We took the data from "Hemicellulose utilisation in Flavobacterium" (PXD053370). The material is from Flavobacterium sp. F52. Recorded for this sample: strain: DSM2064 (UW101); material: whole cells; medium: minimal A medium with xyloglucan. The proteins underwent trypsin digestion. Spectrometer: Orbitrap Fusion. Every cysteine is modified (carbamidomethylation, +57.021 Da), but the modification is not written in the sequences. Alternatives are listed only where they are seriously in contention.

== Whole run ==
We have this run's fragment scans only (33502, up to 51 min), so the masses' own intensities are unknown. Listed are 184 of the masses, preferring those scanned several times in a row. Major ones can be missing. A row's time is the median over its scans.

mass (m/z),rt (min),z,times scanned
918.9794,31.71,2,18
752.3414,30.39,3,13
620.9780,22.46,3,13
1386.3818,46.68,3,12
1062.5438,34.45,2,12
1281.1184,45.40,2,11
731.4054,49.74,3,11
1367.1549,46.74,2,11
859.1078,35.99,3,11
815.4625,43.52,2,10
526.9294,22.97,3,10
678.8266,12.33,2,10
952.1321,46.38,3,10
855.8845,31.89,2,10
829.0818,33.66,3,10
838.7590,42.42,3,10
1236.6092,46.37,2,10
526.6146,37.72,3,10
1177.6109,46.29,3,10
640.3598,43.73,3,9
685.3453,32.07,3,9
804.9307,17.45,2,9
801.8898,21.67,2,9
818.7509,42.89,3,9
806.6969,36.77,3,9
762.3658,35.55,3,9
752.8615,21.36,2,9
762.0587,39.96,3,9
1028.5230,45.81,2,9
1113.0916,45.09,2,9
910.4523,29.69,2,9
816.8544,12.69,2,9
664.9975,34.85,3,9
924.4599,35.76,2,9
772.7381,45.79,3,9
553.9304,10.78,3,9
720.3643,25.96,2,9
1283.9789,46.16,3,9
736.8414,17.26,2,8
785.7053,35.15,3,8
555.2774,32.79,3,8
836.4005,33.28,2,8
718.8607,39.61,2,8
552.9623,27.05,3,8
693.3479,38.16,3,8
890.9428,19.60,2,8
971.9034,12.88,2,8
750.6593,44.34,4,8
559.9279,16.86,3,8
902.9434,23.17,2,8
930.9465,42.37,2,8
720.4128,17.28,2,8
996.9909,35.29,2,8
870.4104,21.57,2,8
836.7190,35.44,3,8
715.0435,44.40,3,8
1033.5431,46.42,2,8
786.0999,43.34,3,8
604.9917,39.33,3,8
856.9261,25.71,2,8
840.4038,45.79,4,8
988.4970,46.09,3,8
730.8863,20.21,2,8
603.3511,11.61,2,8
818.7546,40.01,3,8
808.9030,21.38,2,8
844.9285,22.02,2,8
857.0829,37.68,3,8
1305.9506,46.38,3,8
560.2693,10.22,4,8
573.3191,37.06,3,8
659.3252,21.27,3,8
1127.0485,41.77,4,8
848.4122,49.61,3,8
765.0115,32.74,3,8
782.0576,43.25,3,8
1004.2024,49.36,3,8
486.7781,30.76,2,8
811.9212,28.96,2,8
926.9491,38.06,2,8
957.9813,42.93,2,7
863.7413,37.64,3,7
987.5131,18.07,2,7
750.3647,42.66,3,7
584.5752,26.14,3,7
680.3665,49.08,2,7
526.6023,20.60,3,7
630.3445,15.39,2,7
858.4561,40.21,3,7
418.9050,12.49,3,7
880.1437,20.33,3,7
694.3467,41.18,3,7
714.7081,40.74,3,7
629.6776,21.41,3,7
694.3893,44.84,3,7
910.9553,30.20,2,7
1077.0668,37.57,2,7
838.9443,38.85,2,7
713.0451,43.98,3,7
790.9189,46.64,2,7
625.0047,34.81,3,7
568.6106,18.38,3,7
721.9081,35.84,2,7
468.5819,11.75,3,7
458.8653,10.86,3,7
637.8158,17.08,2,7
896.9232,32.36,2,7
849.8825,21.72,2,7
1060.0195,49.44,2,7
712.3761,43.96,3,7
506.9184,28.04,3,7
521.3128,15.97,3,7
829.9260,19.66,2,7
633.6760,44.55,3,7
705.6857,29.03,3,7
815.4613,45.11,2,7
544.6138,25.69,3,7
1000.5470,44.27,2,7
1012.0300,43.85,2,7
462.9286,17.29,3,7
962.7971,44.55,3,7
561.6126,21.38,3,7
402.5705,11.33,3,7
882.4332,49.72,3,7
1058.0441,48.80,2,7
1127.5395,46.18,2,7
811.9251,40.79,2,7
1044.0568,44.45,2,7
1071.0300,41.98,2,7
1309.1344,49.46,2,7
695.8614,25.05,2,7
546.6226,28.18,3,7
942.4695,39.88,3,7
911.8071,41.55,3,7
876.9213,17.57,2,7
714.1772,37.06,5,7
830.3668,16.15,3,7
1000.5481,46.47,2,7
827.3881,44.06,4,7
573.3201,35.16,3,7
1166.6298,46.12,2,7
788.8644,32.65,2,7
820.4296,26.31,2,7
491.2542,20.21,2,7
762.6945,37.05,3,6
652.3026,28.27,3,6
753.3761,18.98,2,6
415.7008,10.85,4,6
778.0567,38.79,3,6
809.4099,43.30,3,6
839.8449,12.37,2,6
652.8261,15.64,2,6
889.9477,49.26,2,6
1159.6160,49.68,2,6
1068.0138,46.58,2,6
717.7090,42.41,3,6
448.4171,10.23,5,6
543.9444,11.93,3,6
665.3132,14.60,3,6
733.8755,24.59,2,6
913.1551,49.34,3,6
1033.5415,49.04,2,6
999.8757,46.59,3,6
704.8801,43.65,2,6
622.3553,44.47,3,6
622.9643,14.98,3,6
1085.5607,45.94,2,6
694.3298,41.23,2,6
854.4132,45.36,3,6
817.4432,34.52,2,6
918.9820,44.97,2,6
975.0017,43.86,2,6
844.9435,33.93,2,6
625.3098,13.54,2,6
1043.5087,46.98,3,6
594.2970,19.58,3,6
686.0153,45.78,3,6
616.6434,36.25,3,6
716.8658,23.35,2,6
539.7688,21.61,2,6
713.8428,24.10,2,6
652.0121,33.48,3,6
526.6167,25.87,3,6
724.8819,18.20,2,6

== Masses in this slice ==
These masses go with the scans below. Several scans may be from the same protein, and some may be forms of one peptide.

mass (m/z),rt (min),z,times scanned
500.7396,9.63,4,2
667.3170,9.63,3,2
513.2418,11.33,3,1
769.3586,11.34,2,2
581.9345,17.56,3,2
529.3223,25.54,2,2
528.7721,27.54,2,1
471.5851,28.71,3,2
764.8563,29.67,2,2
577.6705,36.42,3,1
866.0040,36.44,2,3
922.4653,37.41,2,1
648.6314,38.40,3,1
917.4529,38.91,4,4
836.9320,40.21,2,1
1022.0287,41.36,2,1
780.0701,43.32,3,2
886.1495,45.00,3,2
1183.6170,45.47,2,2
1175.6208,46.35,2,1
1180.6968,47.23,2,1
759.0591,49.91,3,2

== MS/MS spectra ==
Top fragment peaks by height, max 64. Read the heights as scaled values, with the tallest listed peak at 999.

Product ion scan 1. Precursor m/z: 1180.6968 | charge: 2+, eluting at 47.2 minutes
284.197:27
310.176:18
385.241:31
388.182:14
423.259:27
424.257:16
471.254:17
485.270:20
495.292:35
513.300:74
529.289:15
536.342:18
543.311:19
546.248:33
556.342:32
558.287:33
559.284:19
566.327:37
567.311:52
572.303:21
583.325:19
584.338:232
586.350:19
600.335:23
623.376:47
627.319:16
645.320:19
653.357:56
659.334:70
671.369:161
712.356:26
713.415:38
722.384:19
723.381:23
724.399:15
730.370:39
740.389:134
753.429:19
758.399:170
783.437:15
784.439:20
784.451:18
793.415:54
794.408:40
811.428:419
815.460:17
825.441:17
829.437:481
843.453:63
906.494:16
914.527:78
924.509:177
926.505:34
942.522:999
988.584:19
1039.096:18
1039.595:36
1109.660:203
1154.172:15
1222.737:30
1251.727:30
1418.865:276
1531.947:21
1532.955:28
Peaks accounted for:
| m/z | ion |
|---|---|
| 310.176 | y2 |
| 423.259 | y3 |
| 536.342 | y4 |
| 623.376 | y5 |
| 1109.660 | y9 |
| 1222.737 | y10 |
| 1418.865 | y12 |
| 1531.947 | y13 |
| 988.584 | y18²⁺ |
| 1039.096 | y19²⁺ |
| 284.197 | b3 |
| 385.241 | b4 |
| 513.300 | b5 |
| 584.338 | b6 |
| 671.369 | b7 |
| 758.399 | b8 |
| 829.437 | b9 |
| 942.522 | b10 |
| 1251.727 | b13 |
| 495.292 | b5-H2O |
| 566.327 | b6-H2O |
| 567.311 | b6-NH3 |
| 653.357 | b7-H2O |
| 740.389 | b8-H2O |
| 811.428 | b9-H2O |
| 924.509 | b10-H2O |
| 556.342 | a6 |
| 914.527 | a10 |
| 388.182 | internal TQAS |
| 1039.595 | y19²⁺ M+1 |
| 1532.955 | y13 M+1 |
Top hit: ALVTQASSAIPVIPLYISLLYK
Match confidence: 0.99
Source protein: Enoyl-[acyl-carrier-protein] reductase [NADH] (fabV, A0AAC9D6F0, Flavobacterium anhuiense)

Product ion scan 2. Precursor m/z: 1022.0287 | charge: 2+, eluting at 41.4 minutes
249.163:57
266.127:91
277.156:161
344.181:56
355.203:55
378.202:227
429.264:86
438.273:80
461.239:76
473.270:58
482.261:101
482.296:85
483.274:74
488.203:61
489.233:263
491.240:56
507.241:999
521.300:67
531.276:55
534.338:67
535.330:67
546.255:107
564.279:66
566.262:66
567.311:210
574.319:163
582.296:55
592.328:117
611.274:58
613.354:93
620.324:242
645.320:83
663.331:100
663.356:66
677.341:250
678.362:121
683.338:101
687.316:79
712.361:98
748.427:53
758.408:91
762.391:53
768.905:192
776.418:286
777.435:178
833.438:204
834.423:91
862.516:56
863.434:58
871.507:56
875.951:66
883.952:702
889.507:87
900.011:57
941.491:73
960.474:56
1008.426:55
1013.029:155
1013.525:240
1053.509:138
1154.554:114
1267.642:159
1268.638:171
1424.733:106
Peaks accounted for:
| m/z | ion |
|---|---|
| 438.273 | y3 |
| 567.311 | y4 |
| 1053.509 | y8 |
| 1154.554 | y9 |
| 1267.642 | y10 |
| 712.361 | y12²⁺ |
| 768.905 | y13²⁺ |
| 833.438 | y14²⁺ |
| 883.952 | y15²⁺ |
| 277.156 | b2 |
| 378.202 | b3 |
| 507.241 | b4 |
| 620.324 | b5 |
| 677.341 | b6 |
| 776.418 | b7 |
| 889.507 | b8 |
| 489.233 | b4-H2O |
| 758.408 | b7-H2O |
| 871.507 | b8-H2O |
| 249.163 | a2 |
| 748.427 | a7 |
| 1013.029 | p-H2O²⁺ |
| 1013.525 | p-NH3²⁺ |
| 344.181 | internal LTE |
| 1268.638 | y10 M+1 |
Top hit: YLTEIGVLTEELDEKYK
Match confidence: 0.99

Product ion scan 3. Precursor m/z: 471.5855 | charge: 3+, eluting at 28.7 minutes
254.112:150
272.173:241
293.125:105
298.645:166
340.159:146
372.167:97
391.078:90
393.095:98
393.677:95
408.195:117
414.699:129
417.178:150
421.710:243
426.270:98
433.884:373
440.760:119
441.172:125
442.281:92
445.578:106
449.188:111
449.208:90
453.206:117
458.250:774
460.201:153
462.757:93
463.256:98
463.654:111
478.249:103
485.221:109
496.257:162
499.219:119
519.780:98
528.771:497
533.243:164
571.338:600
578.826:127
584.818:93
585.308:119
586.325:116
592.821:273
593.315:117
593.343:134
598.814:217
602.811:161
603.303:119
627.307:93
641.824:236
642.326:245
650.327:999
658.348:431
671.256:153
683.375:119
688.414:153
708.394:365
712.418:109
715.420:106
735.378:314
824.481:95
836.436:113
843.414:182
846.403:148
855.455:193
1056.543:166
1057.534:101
Peaks accounted for:
| m/z | ion |
|---|---|
| 272.173 | y2 |
| 458.250 | y3 |
| 571.338 | y4 |
| 708.394 | y5 |
| 855.455 | y6 |
| 1056.543 | y8 |
| 528.771 | y8²⁺ |
| 592.821 | y9²⁺ |
| 650.327 | y10²⁺ |
| 421.710 | b7²⁺ |
| 478.249 | b8²⁺ |
| 641.824 | y10-NH3²⁺ |
| 372.167 | internal SFH |
| 642.326 | y10-NH3²⁺ M+1 |
Top hit: LDKNSFHIWPR
Match confidence: 0.99
Source protein: Kynurenine 3-monooxygenase (kmo_1, A0AAC9D1W7, Flavobacterium anhuiense)

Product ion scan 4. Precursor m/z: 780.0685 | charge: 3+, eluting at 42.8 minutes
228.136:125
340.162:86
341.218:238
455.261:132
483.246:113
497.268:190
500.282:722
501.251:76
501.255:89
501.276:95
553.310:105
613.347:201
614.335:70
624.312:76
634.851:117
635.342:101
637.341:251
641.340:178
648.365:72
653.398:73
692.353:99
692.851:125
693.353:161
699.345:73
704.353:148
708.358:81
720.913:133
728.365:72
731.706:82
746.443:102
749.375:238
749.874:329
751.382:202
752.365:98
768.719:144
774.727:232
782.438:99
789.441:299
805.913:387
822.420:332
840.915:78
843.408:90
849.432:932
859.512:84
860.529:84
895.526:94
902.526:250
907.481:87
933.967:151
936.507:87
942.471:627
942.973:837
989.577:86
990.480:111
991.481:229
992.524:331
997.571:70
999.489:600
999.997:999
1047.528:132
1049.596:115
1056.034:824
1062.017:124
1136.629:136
Peaks accounted for:
| m/z | ion |
|---|---|
| 500.282 | y4 |
| 637.341 | y5 |
| 751.382 | y6 |
| 822.420 | y7 |
| 992.524 | y9 |
| 553.310 | y10²⁺ |
| 692.353 | y12²⁺ |
| 749.375 | y13²⁺ |
| 805.913 | y14²⁺ |
| 849.432 | y15²⁺ |
| 942.471 | y16²⁺ |
| 999.489 | y17²⁺ |
| 1056.034 | y18²⁺ |
| 228.136 | b2 |
| 341.218 | b3 |
| 455.261 | b4 |
| 641.340 | b5 |
| 728.365 | b6 |
| 840.915 | y15-NH3²⁺ |
| 933.967 | y16-NH3²⁺ |
| 990.480 | y17-H2O²⁺ |
| 1047.528 | y18-NH3²⁺ |
| 624.312 | b5-NH3 |
| 613.347 | a5 |
| 692.851 | y12²⁺ M+1 |
| 693.353 | y12²⁺ M+2 |
| 749.874 | y13²⁺ M+1 |
| 942.973 | y16²⁺ M+1 |
| 999.997 | y17²⁺ M+1 |
Top hit: NILNWSLNDYLGLANHPEVR
Match confidence: 0.99
Source protein: Glycine C-acetyltransferase (BB050_00222, A0AAC9GGL0, Flavobacterium anhuiense)

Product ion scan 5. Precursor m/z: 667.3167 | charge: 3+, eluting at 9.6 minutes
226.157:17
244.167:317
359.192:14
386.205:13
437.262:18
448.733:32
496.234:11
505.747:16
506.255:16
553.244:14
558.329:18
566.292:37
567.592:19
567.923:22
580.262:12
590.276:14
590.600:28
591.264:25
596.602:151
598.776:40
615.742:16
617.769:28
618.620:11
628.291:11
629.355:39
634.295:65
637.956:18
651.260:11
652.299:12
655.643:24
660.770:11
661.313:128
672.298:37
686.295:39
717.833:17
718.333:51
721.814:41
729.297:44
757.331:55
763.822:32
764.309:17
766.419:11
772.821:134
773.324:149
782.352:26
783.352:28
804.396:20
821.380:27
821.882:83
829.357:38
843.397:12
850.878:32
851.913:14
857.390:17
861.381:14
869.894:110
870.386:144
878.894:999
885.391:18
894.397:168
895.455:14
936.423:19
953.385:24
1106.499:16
Peaks accounted for:
| m/z | ion |
|---|---|
| 244.167 | y2 |
| 359.192 | y3 |
| 558.329 | y5 |
| 629.355 | y6 |
| 766.419 | y7 |
| 895.455 | y8 |
| 505.747 | y9²⁺ |
| 598.776 | y11²⁺ |
| 717.833 | y13²⁺ |
| 782.352 | y14²⁺ |
| 850.878 | y15²⁺ |
| 567.592 | y15³⁺ |
| 894.397 | y16²⁺ |
| 596.602 | y16³⁺ |
| 634.295 | y17³⁺ |
| 566.292 | b5 |
| 804.396 | b7 |
| 553.244 | b10²⁺ |
| 617.769 | b11²⁺ |
| 686.295 | b12²⁺ |
| 721.814 | b13²⁺ |
| 757.331 | b14²⁺ |
| 821.380 | b15²⁺ |
| 878.894 | b16²⁺ |
| 885.391 | y16-H2O²⁺ |
| 843.397 | b8-H2O |
| 869.894 | b16-H2O²⁺ |
| 870.386 | b16-NH3²⁺ |
| 661.313 | p-H2O³⁺ |
| 567.923 | y15³⁺ M+1 |
Top hit: VISHETHGEDEHAAKDPK
Match confidence: 0.99

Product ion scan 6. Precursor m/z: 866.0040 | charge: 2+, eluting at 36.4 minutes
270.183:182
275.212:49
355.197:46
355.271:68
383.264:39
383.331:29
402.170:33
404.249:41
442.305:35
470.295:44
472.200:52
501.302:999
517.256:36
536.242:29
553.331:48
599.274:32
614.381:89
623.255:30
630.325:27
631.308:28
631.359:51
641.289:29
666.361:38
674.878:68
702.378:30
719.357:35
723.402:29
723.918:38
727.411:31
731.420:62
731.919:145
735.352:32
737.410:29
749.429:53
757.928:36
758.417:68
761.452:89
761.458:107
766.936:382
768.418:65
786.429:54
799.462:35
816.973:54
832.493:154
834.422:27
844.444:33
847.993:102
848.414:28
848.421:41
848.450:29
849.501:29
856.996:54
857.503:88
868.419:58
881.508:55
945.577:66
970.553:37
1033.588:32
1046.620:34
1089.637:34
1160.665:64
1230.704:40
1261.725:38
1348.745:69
Peaks accounted for:
| m/z | ion |
|---|---|
| 275.212 | y2 |
| 404.249 | y3 |
| 501.302 | y4 |
| 614.381 | y5 |
| 761.458 | y6 |
| 832.493 | y7 |
| 945.577 | y8 |
| 1046.620 | y9 |
| 1160.665 | y10 |
| 1261.725 | y11 |
| 631.359 | y11²⁺ |
| 1348.745 | y12 |
| 674.878 | y12²⁺ |
| 731.420 | y13²⁺ |
| 766.936 | y14²⁺ |
| 270.183 | b3 |
| 383.264 | b4 |
| 470.295 | b5 |
| 786.429 | b8 |
| 970.553 | b10 |
| 1230.704 | b12 |
| 666.361 | y12-NH3²⁺ |
| 757.928 | y14-H2O²⁺ |
| 758.417 | y14-NH3²⁺ |
| 553.331 | b6-H2O |
| 768.418 | b8-H2O |
| 881.508 | b9-H2O |
| 355.271 | a4 |
| 442.305 | a5 |
| 856.996 | p-H2O²⁺ |
| 857.503 | p-NH3²⁺ |
| 355.197 | internal PEK |
Top hit: VVALSTNTLAFIPEKK
Match confidence: 0.99

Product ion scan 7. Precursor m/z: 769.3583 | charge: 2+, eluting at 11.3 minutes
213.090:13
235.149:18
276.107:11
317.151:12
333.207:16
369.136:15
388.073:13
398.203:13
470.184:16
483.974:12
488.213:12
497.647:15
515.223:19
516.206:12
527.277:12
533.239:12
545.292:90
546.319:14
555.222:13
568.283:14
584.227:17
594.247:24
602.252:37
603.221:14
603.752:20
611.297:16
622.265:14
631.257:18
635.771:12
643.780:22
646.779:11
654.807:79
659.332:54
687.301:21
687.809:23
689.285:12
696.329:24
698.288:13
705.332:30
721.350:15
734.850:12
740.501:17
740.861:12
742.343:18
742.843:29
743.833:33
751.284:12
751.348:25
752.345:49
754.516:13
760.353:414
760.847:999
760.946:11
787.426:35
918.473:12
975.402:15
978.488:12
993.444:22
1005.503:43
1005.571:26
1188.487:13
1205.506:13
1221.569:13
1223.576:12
Peaks accounted for:
| m/z | ion |
|---|---|
| 333.207 | y3 |
| 545.292 | y5 |
| 659.332 | y6 |
| 787.426 | y7 |
| 918.473 | y8 |
| 1005.503 | y9 |
| 1221.569 | y11 |
| 611.297 | y11²⁺ |
| 654.807 | y12²⁺ |
| 705.332 | y13²⁺ |
| 317.151 | b3 |
| 751.284 | b7 |
| 993.444 | b9 |
| 1205.506 | b11 |
| 527.277 | y5-H2O |
| 696.329 | y13-H2O²⁺ |
| 213.090 | b2-NH3 |
| 602.252 | b6-H2O |
| 603.221 | b6-NH3 |
| 975.402 | b9-H2O |
| 488.213 | b9-H2O²⁺ |
| 1188.487 | b11-NH3 |
| 594.247 | b11-H2O²⁺ |
| 643.780 | b12-H2O²⁺ |
| 687.301 | b13-H2O²⁺ |
| 687.809 | b13-NH3²⁺ |
| 760.353 | p-H2O²⁺ |
| 760.847 | p-NH3²⁺ |
Top hit: QTSSESMKNPDVSK
Match confidence: 0.99

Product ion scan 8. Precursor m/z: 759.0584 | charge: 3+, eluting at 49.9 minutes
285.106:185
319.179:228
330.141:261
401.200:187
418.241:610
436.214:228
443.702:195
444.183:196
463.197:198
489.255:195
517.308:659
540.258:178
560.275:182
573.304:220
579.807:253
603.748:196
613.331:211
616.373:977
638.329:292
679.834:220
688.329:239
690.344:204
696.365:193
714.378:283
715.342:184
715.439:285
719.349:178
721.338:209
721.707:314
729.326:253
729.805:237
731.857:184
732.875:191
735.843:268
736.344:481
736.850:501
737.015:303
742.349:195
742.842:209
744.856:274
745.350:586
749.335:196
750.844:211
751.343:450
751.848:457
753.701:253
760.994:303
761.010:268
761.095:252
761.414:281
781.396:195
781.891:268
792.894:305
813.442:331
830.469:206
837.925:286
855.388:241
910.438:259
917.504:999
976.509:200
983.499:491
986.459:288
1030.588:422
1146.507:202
Peaks accounted for:
| m/z | ion |
|---|---|
| 418.241 | y4 |
| 517.308 | y5 |
| 616.373 | y6 |
| 715.439 | y7 |
| 830.469 | y8 |
| 917.504 | y9 |
| 1030.588 | y10 |
| 573.304 | b5 |
| 688.329 | b6 |
| 1146.507 | b11 |
| 813.442 | y8-NH3 |
| 330.141 | internal SGGQ |
| 401.200 | internal SDVV |
Top hit: MNITLDESGGQVLSDVVVVGSR
Match confidence: 0.90

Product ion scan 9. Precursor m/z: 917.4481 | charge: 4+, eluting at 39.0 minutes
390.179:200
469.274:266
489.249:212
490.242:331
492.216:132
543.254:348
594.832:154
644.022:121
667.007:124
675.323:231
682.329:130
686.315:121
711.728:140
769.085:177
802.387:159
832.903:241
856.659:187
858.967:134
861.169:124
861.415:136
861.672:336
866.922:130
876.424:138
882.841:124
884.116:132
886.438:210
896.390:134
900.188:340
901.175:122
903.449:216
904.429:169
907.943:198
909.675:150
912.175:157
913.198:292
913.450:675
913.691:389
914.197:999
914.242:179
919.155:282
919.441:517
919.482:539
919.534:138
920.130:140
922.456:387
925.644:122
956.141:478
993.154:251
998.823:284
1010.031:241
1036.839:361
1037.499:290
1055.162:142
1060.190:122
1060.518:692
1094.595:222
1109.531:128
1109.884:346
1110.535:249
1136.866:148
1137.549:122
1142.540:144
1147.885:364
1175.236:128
Peaks accounted for:
| m/z | ion |
|---|---|
| 469.274 | y9²⁺ |
| 644.022 | y18³⁺ |
| 884.116 | y25³⁺ |
| 1060.190 | y31³⁺ |
| 489.249 | b5 |
| 802.387 | b8 |
| 903.449 | b9 |
| 1036.839 | b31³⁺ |
| 919.534 | y9-H2O |
| 543.254 | b6-NH3 |
| 913.198 | p-NH3⁴⁺ |
| 913.450 | p-NH3⁴⁺ M+1 |
Top hit: AGVNFANQTGGSDFNGISVDKEGITSYHAGLVAELK
Match confidence: 0.45

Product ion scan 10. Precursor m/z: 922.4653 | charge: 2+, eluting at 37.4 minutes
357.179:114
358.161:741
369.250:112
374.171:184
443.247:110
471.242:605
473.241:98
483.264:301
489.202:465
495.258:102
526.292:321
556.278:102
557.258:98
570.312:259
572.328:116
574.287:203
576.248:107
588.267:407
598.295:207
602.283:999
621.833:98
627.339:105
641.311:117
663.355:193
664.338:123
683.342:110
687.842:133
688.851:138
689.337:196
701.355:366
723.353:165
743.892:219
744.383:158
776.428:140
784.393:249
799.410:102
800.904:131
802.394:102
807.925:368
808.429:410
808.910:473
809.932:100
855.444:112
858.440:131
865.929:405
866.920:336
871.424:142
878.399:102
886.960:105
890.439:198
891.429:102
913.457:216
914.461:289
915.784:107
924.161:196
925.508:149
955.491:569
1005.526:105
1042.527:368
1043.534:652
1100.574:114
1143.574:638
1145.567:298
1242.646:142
Peaks accounted for:
| m/z | ion |
|---|---|
| 483.264 | y4 |
| 598.295 | y5 |
| 858.440 | y7 |
| 955.491 | y8 |
| 1042.527 | y9 |
| 1143.574 | y10 |
| 1242.646 | y11 |
| 621.833 | y11²⁺ |
| 743.892 | y13²⁺ |
| 865.929 | y15²⁺ |
| 358.161 | b3 |
| 471.242 | b4 |
| 602.283 | b5 |
| 701.355 | b6 |
| 802.394 | b7 |
| 799.410 | y14-H2O²⁺ |
| 683.342 | b6-H2O |
| 784.393 | b7-H2O |
| 871.424 | b8-H2O |
| 443.247 | a4 |
| 574.287 | a5 |
| 913.457 | p-H2O²⁺ |
| 374.171 | internal ELM |
| 473.241 | internal ELMV |
| 489.202 | internal DELM |
Top hit: IDELMVTSPIFDHQAK
Match confidence: 0.99
Source protein: Luciferase family oxidoreductase, group 1 (SAMN02927916_4429, A0ABY0M3F6, Flavobacterium anhuiense)

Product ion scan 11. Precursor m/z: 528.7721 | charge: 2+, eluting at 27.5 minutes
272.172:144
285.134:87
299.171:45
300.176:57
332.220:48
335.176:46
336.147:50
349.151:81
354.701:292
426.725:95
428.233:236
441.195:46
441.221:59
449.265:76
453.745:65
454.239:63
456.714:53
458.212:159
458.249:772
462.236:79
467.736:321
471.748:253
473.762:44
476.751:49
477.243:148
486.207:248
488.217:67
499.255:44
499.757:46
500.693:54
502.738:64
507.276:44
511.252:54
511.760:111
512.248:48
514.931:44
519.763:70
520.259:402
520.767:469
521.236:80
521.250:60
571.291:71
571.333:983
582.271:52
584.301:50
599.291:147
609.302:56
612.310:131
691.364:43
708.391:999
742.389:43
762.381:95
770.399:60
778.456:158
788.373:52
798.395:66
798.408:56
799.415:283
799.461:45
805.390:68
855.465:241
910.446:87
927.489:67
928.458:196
Relative to scan 3, this peptide measures about 356.21 Da lighter. The peaks in common include that scan's y2, y3, y4, y5 and y6.
Peaks accounted for:
| m/z | ion |
|---|---|
| 272.172 | y2 |
| 458.249 | y3 |
| 571.333 | y4 |
| 708.391 | y5 |
| 354.701 | y5²⁺ |
| 855.465 | y6 |
| 428.233 | y6²⁺ |
| 471.748 | y7²⁺ |
| 349.151 | b3 |
| 486.207 | b4 |
| 599.291 | b5 |
| 441.221 | y3-NH3 |
| 691.364 | y5-NH3 |
| 582.271 | b5-NH3 |
| 458.212 | a4 |
| 519.763 | p-H2O²⁺ |
| 520.259 | p-NH3²⁺ |
| 285.134 | internal FH |
Top hit: NSFHIWPR
Match confidence: 0.99
Source protein: Kynurenine 3-monooxygenase (kmo_1, A0AAC9D1W7, Flavobacterium anhuiense)
Apparently also in the isolation window: KEGFFIGMK, 2+, precursor 528.78. Ions: y3 335.176, b4 462.236, b5 609.302, y6 742.389, y7 799.415, b8 910.446, y8 928.458

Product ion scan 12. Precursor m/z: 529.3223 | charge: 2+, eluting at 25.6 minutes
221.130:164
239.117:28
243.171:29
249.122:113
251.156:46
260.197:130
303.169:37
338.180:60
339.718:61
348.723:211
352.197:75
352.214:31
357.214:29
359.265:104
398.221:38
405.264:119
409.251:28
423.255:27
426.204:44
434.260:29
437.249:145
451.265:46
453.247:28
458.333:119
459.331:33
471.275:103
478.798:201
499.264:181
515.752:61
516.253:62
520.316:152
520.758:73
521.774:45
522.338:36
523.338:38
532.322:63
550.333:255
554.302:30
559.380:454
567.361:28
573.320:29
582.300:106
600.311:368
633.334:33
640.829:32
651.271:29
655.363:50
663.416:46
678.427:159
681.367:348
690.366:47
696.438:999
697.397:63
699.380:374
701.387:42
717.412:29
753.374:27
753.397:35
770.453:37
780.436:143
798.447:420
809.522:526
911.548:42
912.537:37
Peaks accounted for:
| m/z | ion |
|---|---|
| 260.197 | y2 |
| 359.265 | y3 |
| 458.333 | y4 |
| 559.380 | y5 |
| 696.438 | y6 |
| 348.723 | y6²⁺ |
| 809.522 | y7 |
| 405.264 | y7²⁺ |
| 478.798 | y8²⁺ |
| 249.122 | b2 |
| 499.264 | b4 |
| 600.311 | b5 |
| 699.380 | b6 |
| 798.447 | b7 |
| 243.171 | y2-NH3 |
| 678.427 | y6-H2O |
| 339.718 | y6-H2O²⁺ |
| 582.300 | b5-H2O |
| 681.367 | b6-H2O |
| 780.436 | b7-H2O |
| 221.130 | a2 |
| 770.453 | a7 |
| 520.316 | p-H2O²⁺ |
| 338.180 | internal HTV |
| 352.197 | internal IHT |
| 398.221 | internal FIH |
| 437.249 | internal HTVV |
| 451.265 | internal IHTV |
Top hit: TFIHTVVLK
Match confidence: 0.99

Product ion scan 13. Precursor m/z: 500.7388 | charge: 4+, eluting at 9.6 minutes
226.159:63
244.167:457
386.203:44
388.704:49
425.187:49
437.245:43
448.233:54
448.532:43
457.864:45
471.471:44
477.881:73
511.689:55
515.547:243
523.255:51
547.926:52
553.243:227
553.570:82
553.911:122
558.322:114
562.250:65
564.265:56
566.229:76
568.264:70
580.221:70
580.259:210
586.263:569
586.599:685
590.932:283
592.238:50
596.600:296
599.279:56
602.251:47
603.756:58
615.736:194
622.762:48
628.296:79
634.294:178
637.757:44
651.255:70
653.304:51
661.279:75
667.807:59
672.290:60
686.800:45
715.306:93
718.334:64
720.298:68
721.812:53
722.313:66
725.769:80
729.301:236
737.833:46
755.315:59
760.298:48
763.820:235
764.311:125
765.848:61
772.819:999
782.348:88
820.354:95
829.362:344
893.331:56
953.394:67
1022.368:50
Same neutral mass as scan 5, in a different charge state and at about the same time. Recurring here: that scan's b10²⁺, b13²⁺, y2, y5, y14²⁺, y16³⁺ and y17³⁺.
Peaks accounted for:
| m/z | ion |
|---|---|
| 244.167 | y2 |
| 558.322 | y5 |
| 448.233 | y8²⁺ |
| 782.348 | y14²⁺ |
| 596.600 | y16³⁺ |
| 634.294 | y17³⁺ |
| 437.245 | b4 |
| 553.243 | b10²⁺ |
| 457.864 | b12³⁺ |
| 721.812 | b13²⁺ |
| 547.926 | b15³⁺ |
| 586.263 | b16³⁺ |
| 386.203 | internal AAKD |
| 586.599 | b16³⁺ M+1 |
| 722.313 | b13²⁺ M+1 |
Top hit: VISHETHGEDEHAAKDPK
Match confidence: 0.90

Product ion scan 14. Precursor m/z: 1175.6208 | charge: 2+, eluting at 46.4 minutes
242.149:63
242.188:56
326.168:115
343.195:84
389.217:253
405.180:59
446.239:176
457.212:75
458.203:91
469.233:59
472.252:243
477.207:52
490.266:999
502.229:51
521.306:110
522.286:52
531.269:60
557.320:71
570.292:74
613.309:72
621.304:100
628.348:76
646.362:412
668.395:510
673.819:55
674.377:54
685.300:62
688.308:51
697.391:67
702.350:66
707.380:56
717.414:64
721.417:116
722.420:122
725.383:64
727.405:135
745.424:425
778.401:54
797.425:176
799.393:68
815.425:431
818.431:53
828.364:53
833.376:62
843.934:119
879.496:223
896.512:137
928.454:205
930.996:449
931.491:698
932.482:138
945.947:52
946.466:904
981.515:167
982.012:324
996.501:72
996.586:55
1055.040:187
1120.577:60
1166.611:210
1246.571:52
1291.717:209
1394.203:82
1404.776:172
Peaks accounted for:
| m/z | ion |
|---|---|
| 521.306 | y4 |
| 721.417 | y6 |
| 879.496 | y8 |
| 1404.776 | y13 |
| 930.996 | y17²⁺ |
| 981.515 | y18²⁺ |
| 1055.040 | y19²⁺ |
| 242.149 | b2 |
| 389.217 | b3 |
| 490.266 | b4 |
| 702.350 | b6 |
| 815.425 | b7 |
| 946.466 | b8 |
| 242.188 | y2-H2O |
| 472.252 | b4-H2O |
| 570.292 | b5-NH3 |
| 797.425 | b7-H2O |
| 928.454 | b8-H2O |
| 1166.611 | p-H2O²⁺ |
| 326.168 | internal PDL |
| 457.212 | internal PDLM |
| 931.491 | y17²⁺ M+1 |
| 982.012 | y18²⁺ M+1 |
Top hit: IQFTPDLMPSDILGTSIFNLK
Match confidence: 0.90
Source protein: MoxR-like ATPase (SAMN02927916_1682, A0ABY0LNV8, Flavobacterium anhuiense)

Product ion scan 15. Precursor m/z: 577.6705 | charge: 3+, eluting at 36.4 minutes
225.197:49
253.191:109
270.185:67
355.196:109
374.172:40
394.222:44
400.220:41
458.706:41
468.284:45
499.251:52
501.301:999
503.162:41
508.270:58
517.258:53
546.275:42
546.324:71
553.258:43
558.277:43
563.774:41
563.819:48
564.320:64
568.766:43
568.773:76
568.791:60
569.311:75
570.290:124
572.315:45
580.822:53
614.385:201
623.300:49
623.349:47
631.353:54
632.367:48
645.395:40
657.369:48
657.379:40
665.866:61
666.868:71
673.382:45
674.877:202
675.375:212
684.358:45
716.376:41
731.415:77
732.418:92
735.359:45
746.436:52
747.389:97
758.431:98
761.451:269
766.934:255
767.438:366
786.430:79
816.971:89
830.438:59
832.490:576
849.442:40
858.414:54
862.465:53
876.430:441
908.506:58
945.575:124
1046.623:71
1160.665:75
Same neutral mass as scan 6, in a different charge state and at about the same time. The peaks in common include scan 6's y7, y8, y9, y10, y11²⁺, y12²⁺, y13²⁺ and y14²⁺.
Peaks accounted for:
| m/z | ion |
|---|---|
| 501.301 | y4 |
| 614.385 | y5 |
| 761.451 | y6 |
| 832.490 | y7 |
| 945.575 | y8 |
| 1046.623 | y9 |
| 1160.665 | y10 |
| 631.353 | y11²⁺ |
| 674.877 | y12²⁺ |
| 731.415 | y13²⁺ |
| 766.934 | y14²⁺ |
| 786.430 | b8 |
| 572.315 | y10-NH3²⁺ |
| 665.866 | y12-H2O²⁺ |
| 355.196 | internal PEK |
| 400.220 | internal NTLA |
| 675.375 | y12²⁺ M+1 |
| 767.438 | y14²⁺ M+1 |
Top hit: VVALSTNTLAFIPEKK
Match confidence: 0.99

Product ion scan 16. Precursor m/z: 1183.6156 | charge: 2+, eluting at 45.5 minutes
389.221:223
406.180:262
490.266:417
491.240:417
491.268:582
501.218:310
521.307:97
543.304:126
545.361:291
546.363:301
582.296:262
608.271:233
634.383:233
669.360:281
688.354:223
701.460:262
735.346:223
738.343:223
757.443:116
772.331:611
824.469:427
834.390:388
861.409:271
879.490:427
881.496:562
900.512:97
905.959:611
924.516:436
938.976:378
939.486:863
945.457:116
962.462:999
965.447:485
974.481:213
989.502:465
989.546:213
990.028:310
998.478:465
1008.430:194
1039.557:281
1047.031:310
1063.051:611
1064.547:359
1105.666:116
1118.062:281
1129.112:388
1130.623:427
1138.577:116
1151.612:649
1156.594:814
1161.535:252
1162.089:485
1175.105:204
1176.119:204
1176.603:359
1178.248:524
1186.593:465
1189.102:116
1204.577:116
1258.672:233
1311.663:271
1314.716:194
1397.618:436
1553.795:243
Relative to scan 14, this peptide measures about 15.99 Da heavier. Recurring here: that scan's b3, b4, y4 and y8. Shifted by that mass, divided by the ion's charge: scan 14's b8 to 962.462, y17²⁺ to 938.976, y18²⁺ to 989.502, y19²⁺ to 1063.051.
Peaks accounted for:
| m/z | ion |
|---|---|
| 521.307 | y4 |
| 634.383 | y5 |
| 879.490 | y8 |
| 1105.666 | y10 |
| 938.976 | y17²⁺ |
| 989.502 | y18²⁺ |
| 1063.051 | y19²⁺ |
| 389.221 | b3 |
| 490.266 | b4 |
| 962.462 | b8 |
| 1118.062 | y20-H2O²⁺ |
| 945.457 | b8-NH3 |
| 1151.612 | p-CH4SO²⁺ |
| 1175.105 | p-NH3²⁺ |
Top hit: IQFTPDLM(+15.99)PSDILGTSIFNLK
Match confidence: 0.90
Source protein: MoxR-like ATPase (SAMN02927916_1682, A0ABY0LNV8, Flavobacterium anhuiense)

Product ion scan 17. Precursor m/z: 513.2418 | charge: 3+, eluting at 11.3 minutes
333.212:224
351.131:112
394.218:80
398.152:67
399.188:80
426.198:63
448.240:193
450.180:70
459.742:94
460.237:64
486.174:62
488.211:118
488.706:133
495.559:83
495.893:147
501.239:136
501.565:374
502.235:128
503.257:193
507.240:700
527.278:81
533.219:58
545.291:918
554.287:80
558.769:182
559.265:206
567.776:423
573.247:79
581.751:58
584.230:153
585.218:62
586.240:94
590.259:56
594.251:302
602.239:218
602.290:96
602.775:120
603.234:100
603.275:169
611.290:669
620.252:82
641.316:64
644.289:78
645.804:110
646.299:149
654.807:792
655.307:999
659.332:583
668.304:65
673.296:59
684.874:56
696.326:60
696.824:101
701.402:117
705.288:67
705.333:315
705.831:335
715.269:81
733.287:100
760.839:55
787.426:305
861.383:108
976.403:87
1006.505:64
Same neutral mass as scan 7, at another charge and at about the same time. Recurring here: scan 7's y3, y5, y6, y7, y11²⁺, y12²⁺ and y13²⁺.
Peaks accounted for:
| m/z | ion |
|---|---|
| 333.212 | y3 |
| 448.240 | y4 |
| 545.291 | y5 |
| 659.332 | y6 |
| 787.426 | y7 |
| 394.218 | y7²⁺ |
| 459.742 | y8²⁺ |
| 503.257 | y9²⁺ |
| 567.776 | y10²⁺ |
| 611.290 | y11²⁺ |
| 654.807 | y12²⁺ |
| 705.333 | y13²⁺ |
| 533.219 | b5 |
| 620.252 | b6 |
| 527.278 | y5-H2O |
| 558.769 | y10-H2O²⁺ |
| 559.265 | y10-NH3²⁺ |
| 602.290 | y11-H2O²⁺ |
| 602.775 | y11-NH3²⁺ |
| 645.804 | y12-H2O²⁺ |
| 646.299 | y12-NH3²⁺ |
| 696.326 | y13-H2O²⁺ |
| 696.824 | y13-NH3²⁺ |
| 602.239 | b6-H2O |
| 733.287 | b7-H2O |
| 861.383 | b8-H2O |
| 976.403 | b9-NH3 |
| 488.211 | b9-H2O²⁺ |
| 488.706 | b9-NH3²⁺ |
| 594.251 | b11-H2O²⁺ |
| 507.240 | p-H2O³⁺ |
| 399.188 | internal PDVS |
| 426.198 | internal NPDV |
| 603.275 | y11-NH3²⁺ M+1 |
| 655.307 | y12²⁺ M+1 |
| 705.831 | y13²⁺ M+1 |
Top hit: QTSSESMKNPDVSK
Match confidence: 0.99

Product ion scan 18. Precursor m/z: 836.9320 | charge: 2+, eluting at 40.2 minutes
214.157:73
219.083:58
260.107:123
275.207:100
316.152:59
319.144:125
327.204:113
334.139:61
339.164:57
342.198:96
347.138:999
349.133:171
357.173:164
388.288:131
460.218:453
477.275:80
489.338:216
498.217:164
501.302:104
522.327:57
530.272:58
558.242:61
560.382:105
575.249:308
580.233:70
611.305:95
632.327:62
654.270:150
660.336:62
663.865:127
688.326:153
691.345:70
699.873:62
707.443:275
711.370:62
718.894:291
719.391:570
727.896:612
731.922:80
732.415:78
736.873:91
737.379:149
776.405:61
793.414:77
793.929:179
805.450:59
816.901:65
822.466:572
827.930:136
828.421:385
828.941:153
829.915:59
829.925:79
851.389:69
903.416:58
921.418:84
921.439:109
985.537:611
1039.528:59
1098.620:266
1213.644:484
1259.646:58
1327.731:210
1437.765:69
Peaks accounted for:
| m/z | ion |
|---|---|
| 275.207 | y2 |
| 388.288 | y3 |
| 489.338 | y4 |
| 560.382 | y5 |
| 707.443 | y6 |
| 822.466 | y7 |
| 985.537 | y8 |
| 1098.620 | y9 |
| 1213.644 | y10 |
| 663.865 | y11²⁺ |
| 727.896 | y12²⁺ |
| 793.414 | y13²⁺ |
| 219.083 | b2 |
| 347.138 | b3 |
| 460.218 | b4 |
| 575.249 | b5 |
| 688.326 | b6 |
| 851.389 | b7 |
| 805.450 | y7-NH3 |
| 1437.765 | y12-NH3 |
| 718.894 | y12-H2O²⁺ |
| 719.391 | y12-NH3²⁺ |
| 319.144 | a3 |
| 660.336 | a6 |
| 827.930 | p-H2O²⁺ |
| 828.421 | p-NH3²⁺ |
| 260.107 | internal MQ |
| 334.139 | internal DFA |
| 357.173 | internal QID |
Top hit: SMQIDLYDFATLKK
Match confidence: 0.99
Source protein: Peptidase S9B dipeptidylpeptidase IV subunit (NU08_1023, A0A444W2Z9, Flavobacterium anhuiense)

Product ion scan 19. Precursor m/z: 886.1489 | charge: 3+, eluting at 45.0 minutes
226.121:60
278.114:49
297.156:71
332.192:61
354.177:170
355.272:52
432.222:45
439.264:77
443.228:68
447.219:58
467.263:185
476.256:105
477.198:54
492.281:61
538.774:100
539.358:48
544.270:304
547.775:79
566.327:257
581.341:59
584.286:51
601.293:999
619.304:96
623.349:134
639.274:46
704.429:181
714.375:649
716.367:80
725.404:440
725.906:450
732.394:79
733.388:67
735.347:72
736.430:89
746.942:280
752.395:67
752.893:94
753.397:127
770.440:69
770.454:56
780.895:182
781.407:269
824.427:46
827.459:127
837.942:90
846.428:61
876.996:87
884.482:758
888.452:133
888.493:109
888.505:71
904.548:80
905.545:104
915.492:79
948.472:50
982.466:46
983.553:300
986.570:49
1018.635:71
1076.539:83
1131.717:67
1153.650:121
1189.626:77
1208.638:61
Peaks accounted for:
| m/z | ion |
|---|---|
| 332.192 | y4 |
| 447.219 | y5 |
| 544.270 | y6 |
| 601.293 | y7 |
| 714.375 | y8 |
| 827.459 | y9 |
| 884.482 | y10 |
| 983.553 | y11 |
| 492.281 | y11²⁺ |
| 1153.650 | y13 |
| 725.404 | y16²⁺ |
| 619.304 | b5 |
| 732.394 | b6 |
| 846.428 | b7 |
| 1076.539 | b9-H2O |
| 1189.626 | b10-H2O |
| 297.156 | internal PQA |
| 354.177 | internal PQAG |
| 467.263 | internal PQAGI |
| 566.327 | internal PQAGIV |
| 725.906 | y16²⁺ M+1 |
Top hit: LLYDNLNFTLPQAGIVGIIGPN(+0.98)GAGK
Match confidence: 0.98
Source protein: Energy-dependent translational throttle protein EttA (yjjK_2, A0AAC9D7M5, Flavobacterium anhuiense)

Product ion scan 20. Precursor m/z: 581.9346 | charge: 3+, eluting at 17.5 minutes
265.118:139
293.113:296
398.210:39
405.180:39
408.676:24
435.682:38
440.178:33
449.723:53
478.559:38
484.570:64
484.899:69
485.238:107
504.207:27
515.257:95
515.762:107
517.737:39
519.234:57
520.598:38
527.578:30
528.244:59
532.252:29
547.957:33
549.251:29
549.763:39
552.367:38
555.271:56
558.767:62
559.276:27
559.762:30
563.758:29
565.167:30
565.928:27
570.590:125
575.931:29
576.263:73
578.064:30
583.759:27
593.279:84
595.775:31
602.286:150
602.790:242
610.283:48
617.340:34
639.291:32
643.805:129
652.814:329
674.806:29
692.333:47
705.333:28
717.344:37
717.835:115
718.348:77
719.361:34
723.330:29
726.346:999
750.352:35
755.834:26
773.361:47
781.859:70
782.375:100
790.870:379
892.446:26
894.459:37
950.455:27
Peaks accounted for:
| m/z | ion |
|---|---|
| 555.271 | y5 |
| 692.333 | y6 |
| 892.446 | y8 |
| 515.257 | y9²⁺ |
| 558.767 | y10²⁺ |
| 602.286 | y11²⁺ |
| 652.814 | y12²⁺ |
| 726.346 | y13²⁺ |
| 790.870 | y14²⁺ |
| 527.578 | y14³⁺ |
| 293.113 | b2 |
| 440.178 | b3 |
| 755.834 | b13²⁺ |
| 549.763 | y10-H2O²⁺ |
| 593.279 | y11-H2O²⁺ |
| 643.805 | y12-H2O²⁺ |
| 717.344 | y13-H2O²⁺ |
| 717.835 | y13-NH3²⁺ |
| 781.859 | y14-H2O²⁺ |
| 517.737 | b9-H2O²⁺ |
| 265.118 | a2 |
| 575.931 | p-H2O³⁺ |
| 576.263 | p-NH3³⁺ |
| 515.762 | y9²⁺ M+1 |
Top hit: YEFTSSHSIHASYSK
Match confidence: 0.99

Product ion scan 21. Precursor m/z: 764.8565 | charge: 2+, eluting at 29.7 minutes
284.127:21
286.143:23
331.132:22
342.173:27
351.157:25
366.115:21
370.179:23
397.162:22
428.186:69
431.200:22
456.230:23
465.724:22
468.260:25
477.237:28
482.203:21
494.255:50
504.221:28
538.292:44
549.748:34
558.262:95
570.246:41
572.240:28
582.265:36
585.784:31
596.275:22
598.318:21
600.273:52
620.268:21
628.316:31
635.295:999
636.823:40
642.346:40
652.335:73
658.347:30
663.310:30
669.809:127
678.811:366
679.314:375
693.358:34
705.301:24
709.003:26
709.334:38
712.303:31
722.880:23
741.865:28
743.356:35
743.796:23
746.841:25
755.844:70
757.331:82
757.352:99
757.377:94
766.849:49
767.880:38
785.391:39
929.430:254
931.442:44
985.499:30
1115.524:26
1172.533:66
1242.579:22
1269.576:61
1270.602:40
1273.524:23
Peaks accounted for:
| m/z | ion |
|---|---|
| 494.255 | y4 |
| 652.335 | y6 |
| 929.430 | y8 |
| 1115.524 | y9 |
| 558.262 | y9²⁺ |
| 1172.533 | y10 |
| 1269.576 | y11 |
| 635.295 | y11²⁺ |
| 678.811 | y12²⁺ |
| 600.273 | b6 |
| 477.237 | y4-NH3 |
| 549.748 | y9-NH3²⁺ |
| 669.809 | y12-H2O²⁺ |
| 582.265 | b6-H2O |
| 755.844 | p-H2O²⁺ |
| 504.221 | internal PGWY |
| 679.314 | y12²⁺ M+1 |
Top hit: TASPGWYNSAAFEK
Match confidence: 0.99
Source protein: Enoyl-[acyl-carrier-protein] reductase [NADH] (fabV, A0AAC9D6F0, Flavobacterium anhuiense)

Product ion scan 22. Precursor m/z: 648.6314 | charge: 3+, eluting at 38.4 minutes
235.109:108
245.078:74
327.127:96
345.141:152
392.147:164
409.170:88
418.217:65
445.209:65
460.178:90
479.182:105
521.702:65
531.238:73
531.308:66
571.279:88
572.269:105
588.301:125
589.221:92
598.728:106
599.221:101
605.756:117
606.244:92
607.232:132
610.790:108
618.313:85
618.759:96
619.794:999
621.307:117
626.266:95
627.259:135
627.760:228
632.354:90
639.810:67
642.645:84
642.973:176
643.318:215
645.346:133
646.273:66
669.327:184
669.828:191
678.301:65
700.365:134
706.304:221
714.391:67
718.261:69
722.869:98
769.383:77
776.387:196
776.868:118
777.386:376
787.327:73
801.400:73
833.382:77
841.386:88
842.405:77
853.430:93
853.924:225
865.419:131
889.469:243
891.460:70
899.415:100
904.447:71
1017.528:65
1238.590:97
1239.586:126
Peaks accounted for:
| m/z | ion |
|---|---|
| 865.419 | y7 |
| 571.279 | y9²⁺ |
| 1238.590 | y10 |
| 619.794 | y10²⁺ |
| 669.327 | y11²⁺ |
| 776.868 | y13²⁺ |
| 841.386 | y14²⁺ |
| 392.147 | b3 |
| 479.182 | b4 |
| 607.232 | b5 |
| 706.304 | b6 |
| 714.391 | y6-CH4SO |
| 610.790 | y10-H2O²⁺ |
| 589.221 | b5-H2O |
| 235.109 | a2 |
| 678.301 | a6 |
| 327.127 | internal ESQ-H2O |
| 345.141 | internal ESQ |
| 669.828 | y11²⁺ M+1 |
| 1239.586 | y10 M+1 |
Top hit: FDESQVPEFSM(+15.99)SIFHK
Match confidence: 0.90
Source protein: Peptidase S9B dipeptidylpeptidase IV subunit (NU08_1023, A0A444W2Z9, Flavobacterium anhuiense)

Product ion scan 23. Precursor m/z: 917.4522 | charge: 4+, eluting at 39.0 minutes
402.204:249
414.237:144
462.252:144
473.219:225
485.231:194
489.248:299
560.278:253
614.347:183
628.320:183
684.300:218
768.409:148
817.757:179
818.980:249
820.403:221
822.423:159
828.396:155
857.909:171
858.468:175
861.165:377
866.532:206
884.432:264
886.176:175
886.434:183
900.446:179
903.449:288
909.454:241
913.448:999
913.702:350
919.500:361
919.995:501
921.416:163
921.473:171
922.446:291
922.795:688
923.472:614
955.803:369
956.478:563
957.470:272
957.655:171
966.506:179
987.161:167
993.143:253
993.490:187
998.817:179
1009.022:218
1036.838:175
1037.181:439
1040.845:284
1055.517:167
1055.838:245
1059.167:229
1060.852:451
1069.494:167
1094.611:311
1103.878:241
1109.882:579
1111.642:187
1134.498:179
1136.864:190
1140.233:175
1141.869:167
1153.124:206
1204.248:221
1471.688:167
Peaks accounted for:
| m/z | ion |
|---|---|
| 858.468 | y16²⁺ |
| 1009.022 | y19²⁺ |
| 955.803 | y28³⁺ |
| 489.248 | b5 |
| 560.278 | b6 |
| 903.449 | b9 |
| 1036.838 | b31³⁺ |
| 1037.181 | b31³⁺ M+1 |
Top hit: AGVNFANQTGGSDFNGISVDKEGITSYHAGLVAELK
Match confidence: 0.60

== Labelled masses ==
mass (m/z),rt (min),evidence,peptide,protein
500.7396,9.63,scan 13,VISHETHGEDEHAAKDPK,-
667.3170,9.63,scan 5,VISHETHGEDEHAAKDPK,-
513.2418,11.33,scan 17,QTSSESMKNPDVSK,-
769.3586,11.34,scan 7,QTSSESMKNPDVSK,-
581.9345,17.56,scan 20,YEFTSSHSIHASYSK,-
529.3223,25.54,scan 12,TFIHTVVLK,-
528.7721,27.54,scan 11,NSFHIWPR,Kynurenine 3-monooxygenase (A0AAC9D1W7)
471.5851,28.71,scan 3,LDKNSFHIWPR,Kynurenine 3-monooxygenase (A0AAC9D1W7)
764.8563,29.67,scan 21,TASPGWYNSAAFEK,fabV
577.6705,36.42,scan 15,VVALSTNTLAFIPEKK,-
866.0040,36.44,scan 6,VVALSTNTLAFIPEKK,-
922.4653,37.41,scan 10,IDELMVTSPIFDHQAK,"Luciferase family oxidoreductase, group 1 (A0ABY0M3F6)"
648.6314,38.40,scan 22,FDESQVPEFSM(+15.99)SIFHK,Peptidase S9B dipeptidylpeptidase IV subunit (A0A444W2Z9)
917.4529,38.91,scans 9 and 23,AGVNFANQTGGSDFNGISVDKEGITSYHAGLVAELK (uncertain),-
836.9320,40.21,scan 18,SMQIDLYDFATLKK,Peptidase S9B dipeptidylpeptidase IV subunit (A0A444W2Z9)
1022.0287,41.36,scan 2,YLTEIGVLTEELDEKYK,-
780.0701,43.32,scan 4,NILNWSLNDYLGLANHPEVR,Glycine C-acetyltransferase (A0AAC9GGL0)
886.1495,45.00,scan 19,LLYDNLNFTLPQAGIVGIIGPN(+0.98)GAGK,Energy-dependent translational throttle protein EttA (A0AAC9D7M5)
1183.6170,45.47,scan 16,IQFTPDLM(+15.99)PSDILGTSIFNLK,MoxR-like ATPase (A0ABY0LNV8)
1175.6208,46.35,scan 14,IQFTPDLMPSDILGTSIFNLK,MoxR-like ATPase (A0ABY0LNV8)
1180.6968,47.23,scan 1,ALVTQASSAIPVIPLYISLLYK,fabV
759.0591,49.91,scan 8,MNITLDESGGQVLSDVVVVGSR,-

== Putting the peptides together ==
- Scans 1 and 21: 2 peptides of Enoyl-[acyl-carrier-protein] reductase [NADH] (fabV, A0AAC9D6F0, Flavobacterium anhuiense). These scans cover residues 82-95 and 271-292 of its 396 residues.
- Scans 3 and 11: 2 peptides of Kynurenine 3-monooxygenase (kmo_1, A0AAC9D1W7, Flavobacterium anhuiense). These scans cover residues 203-213 of its 447 residues.
- Scans 18 and 22: 2 peptides of Peptidase S9B dipeptidylpeptidase IV subunit (NU08_1023, A0A444W2Z9, Flavobacterium anhuiense). These scans cover residues 61-74 and 214-229 of its 723 residues.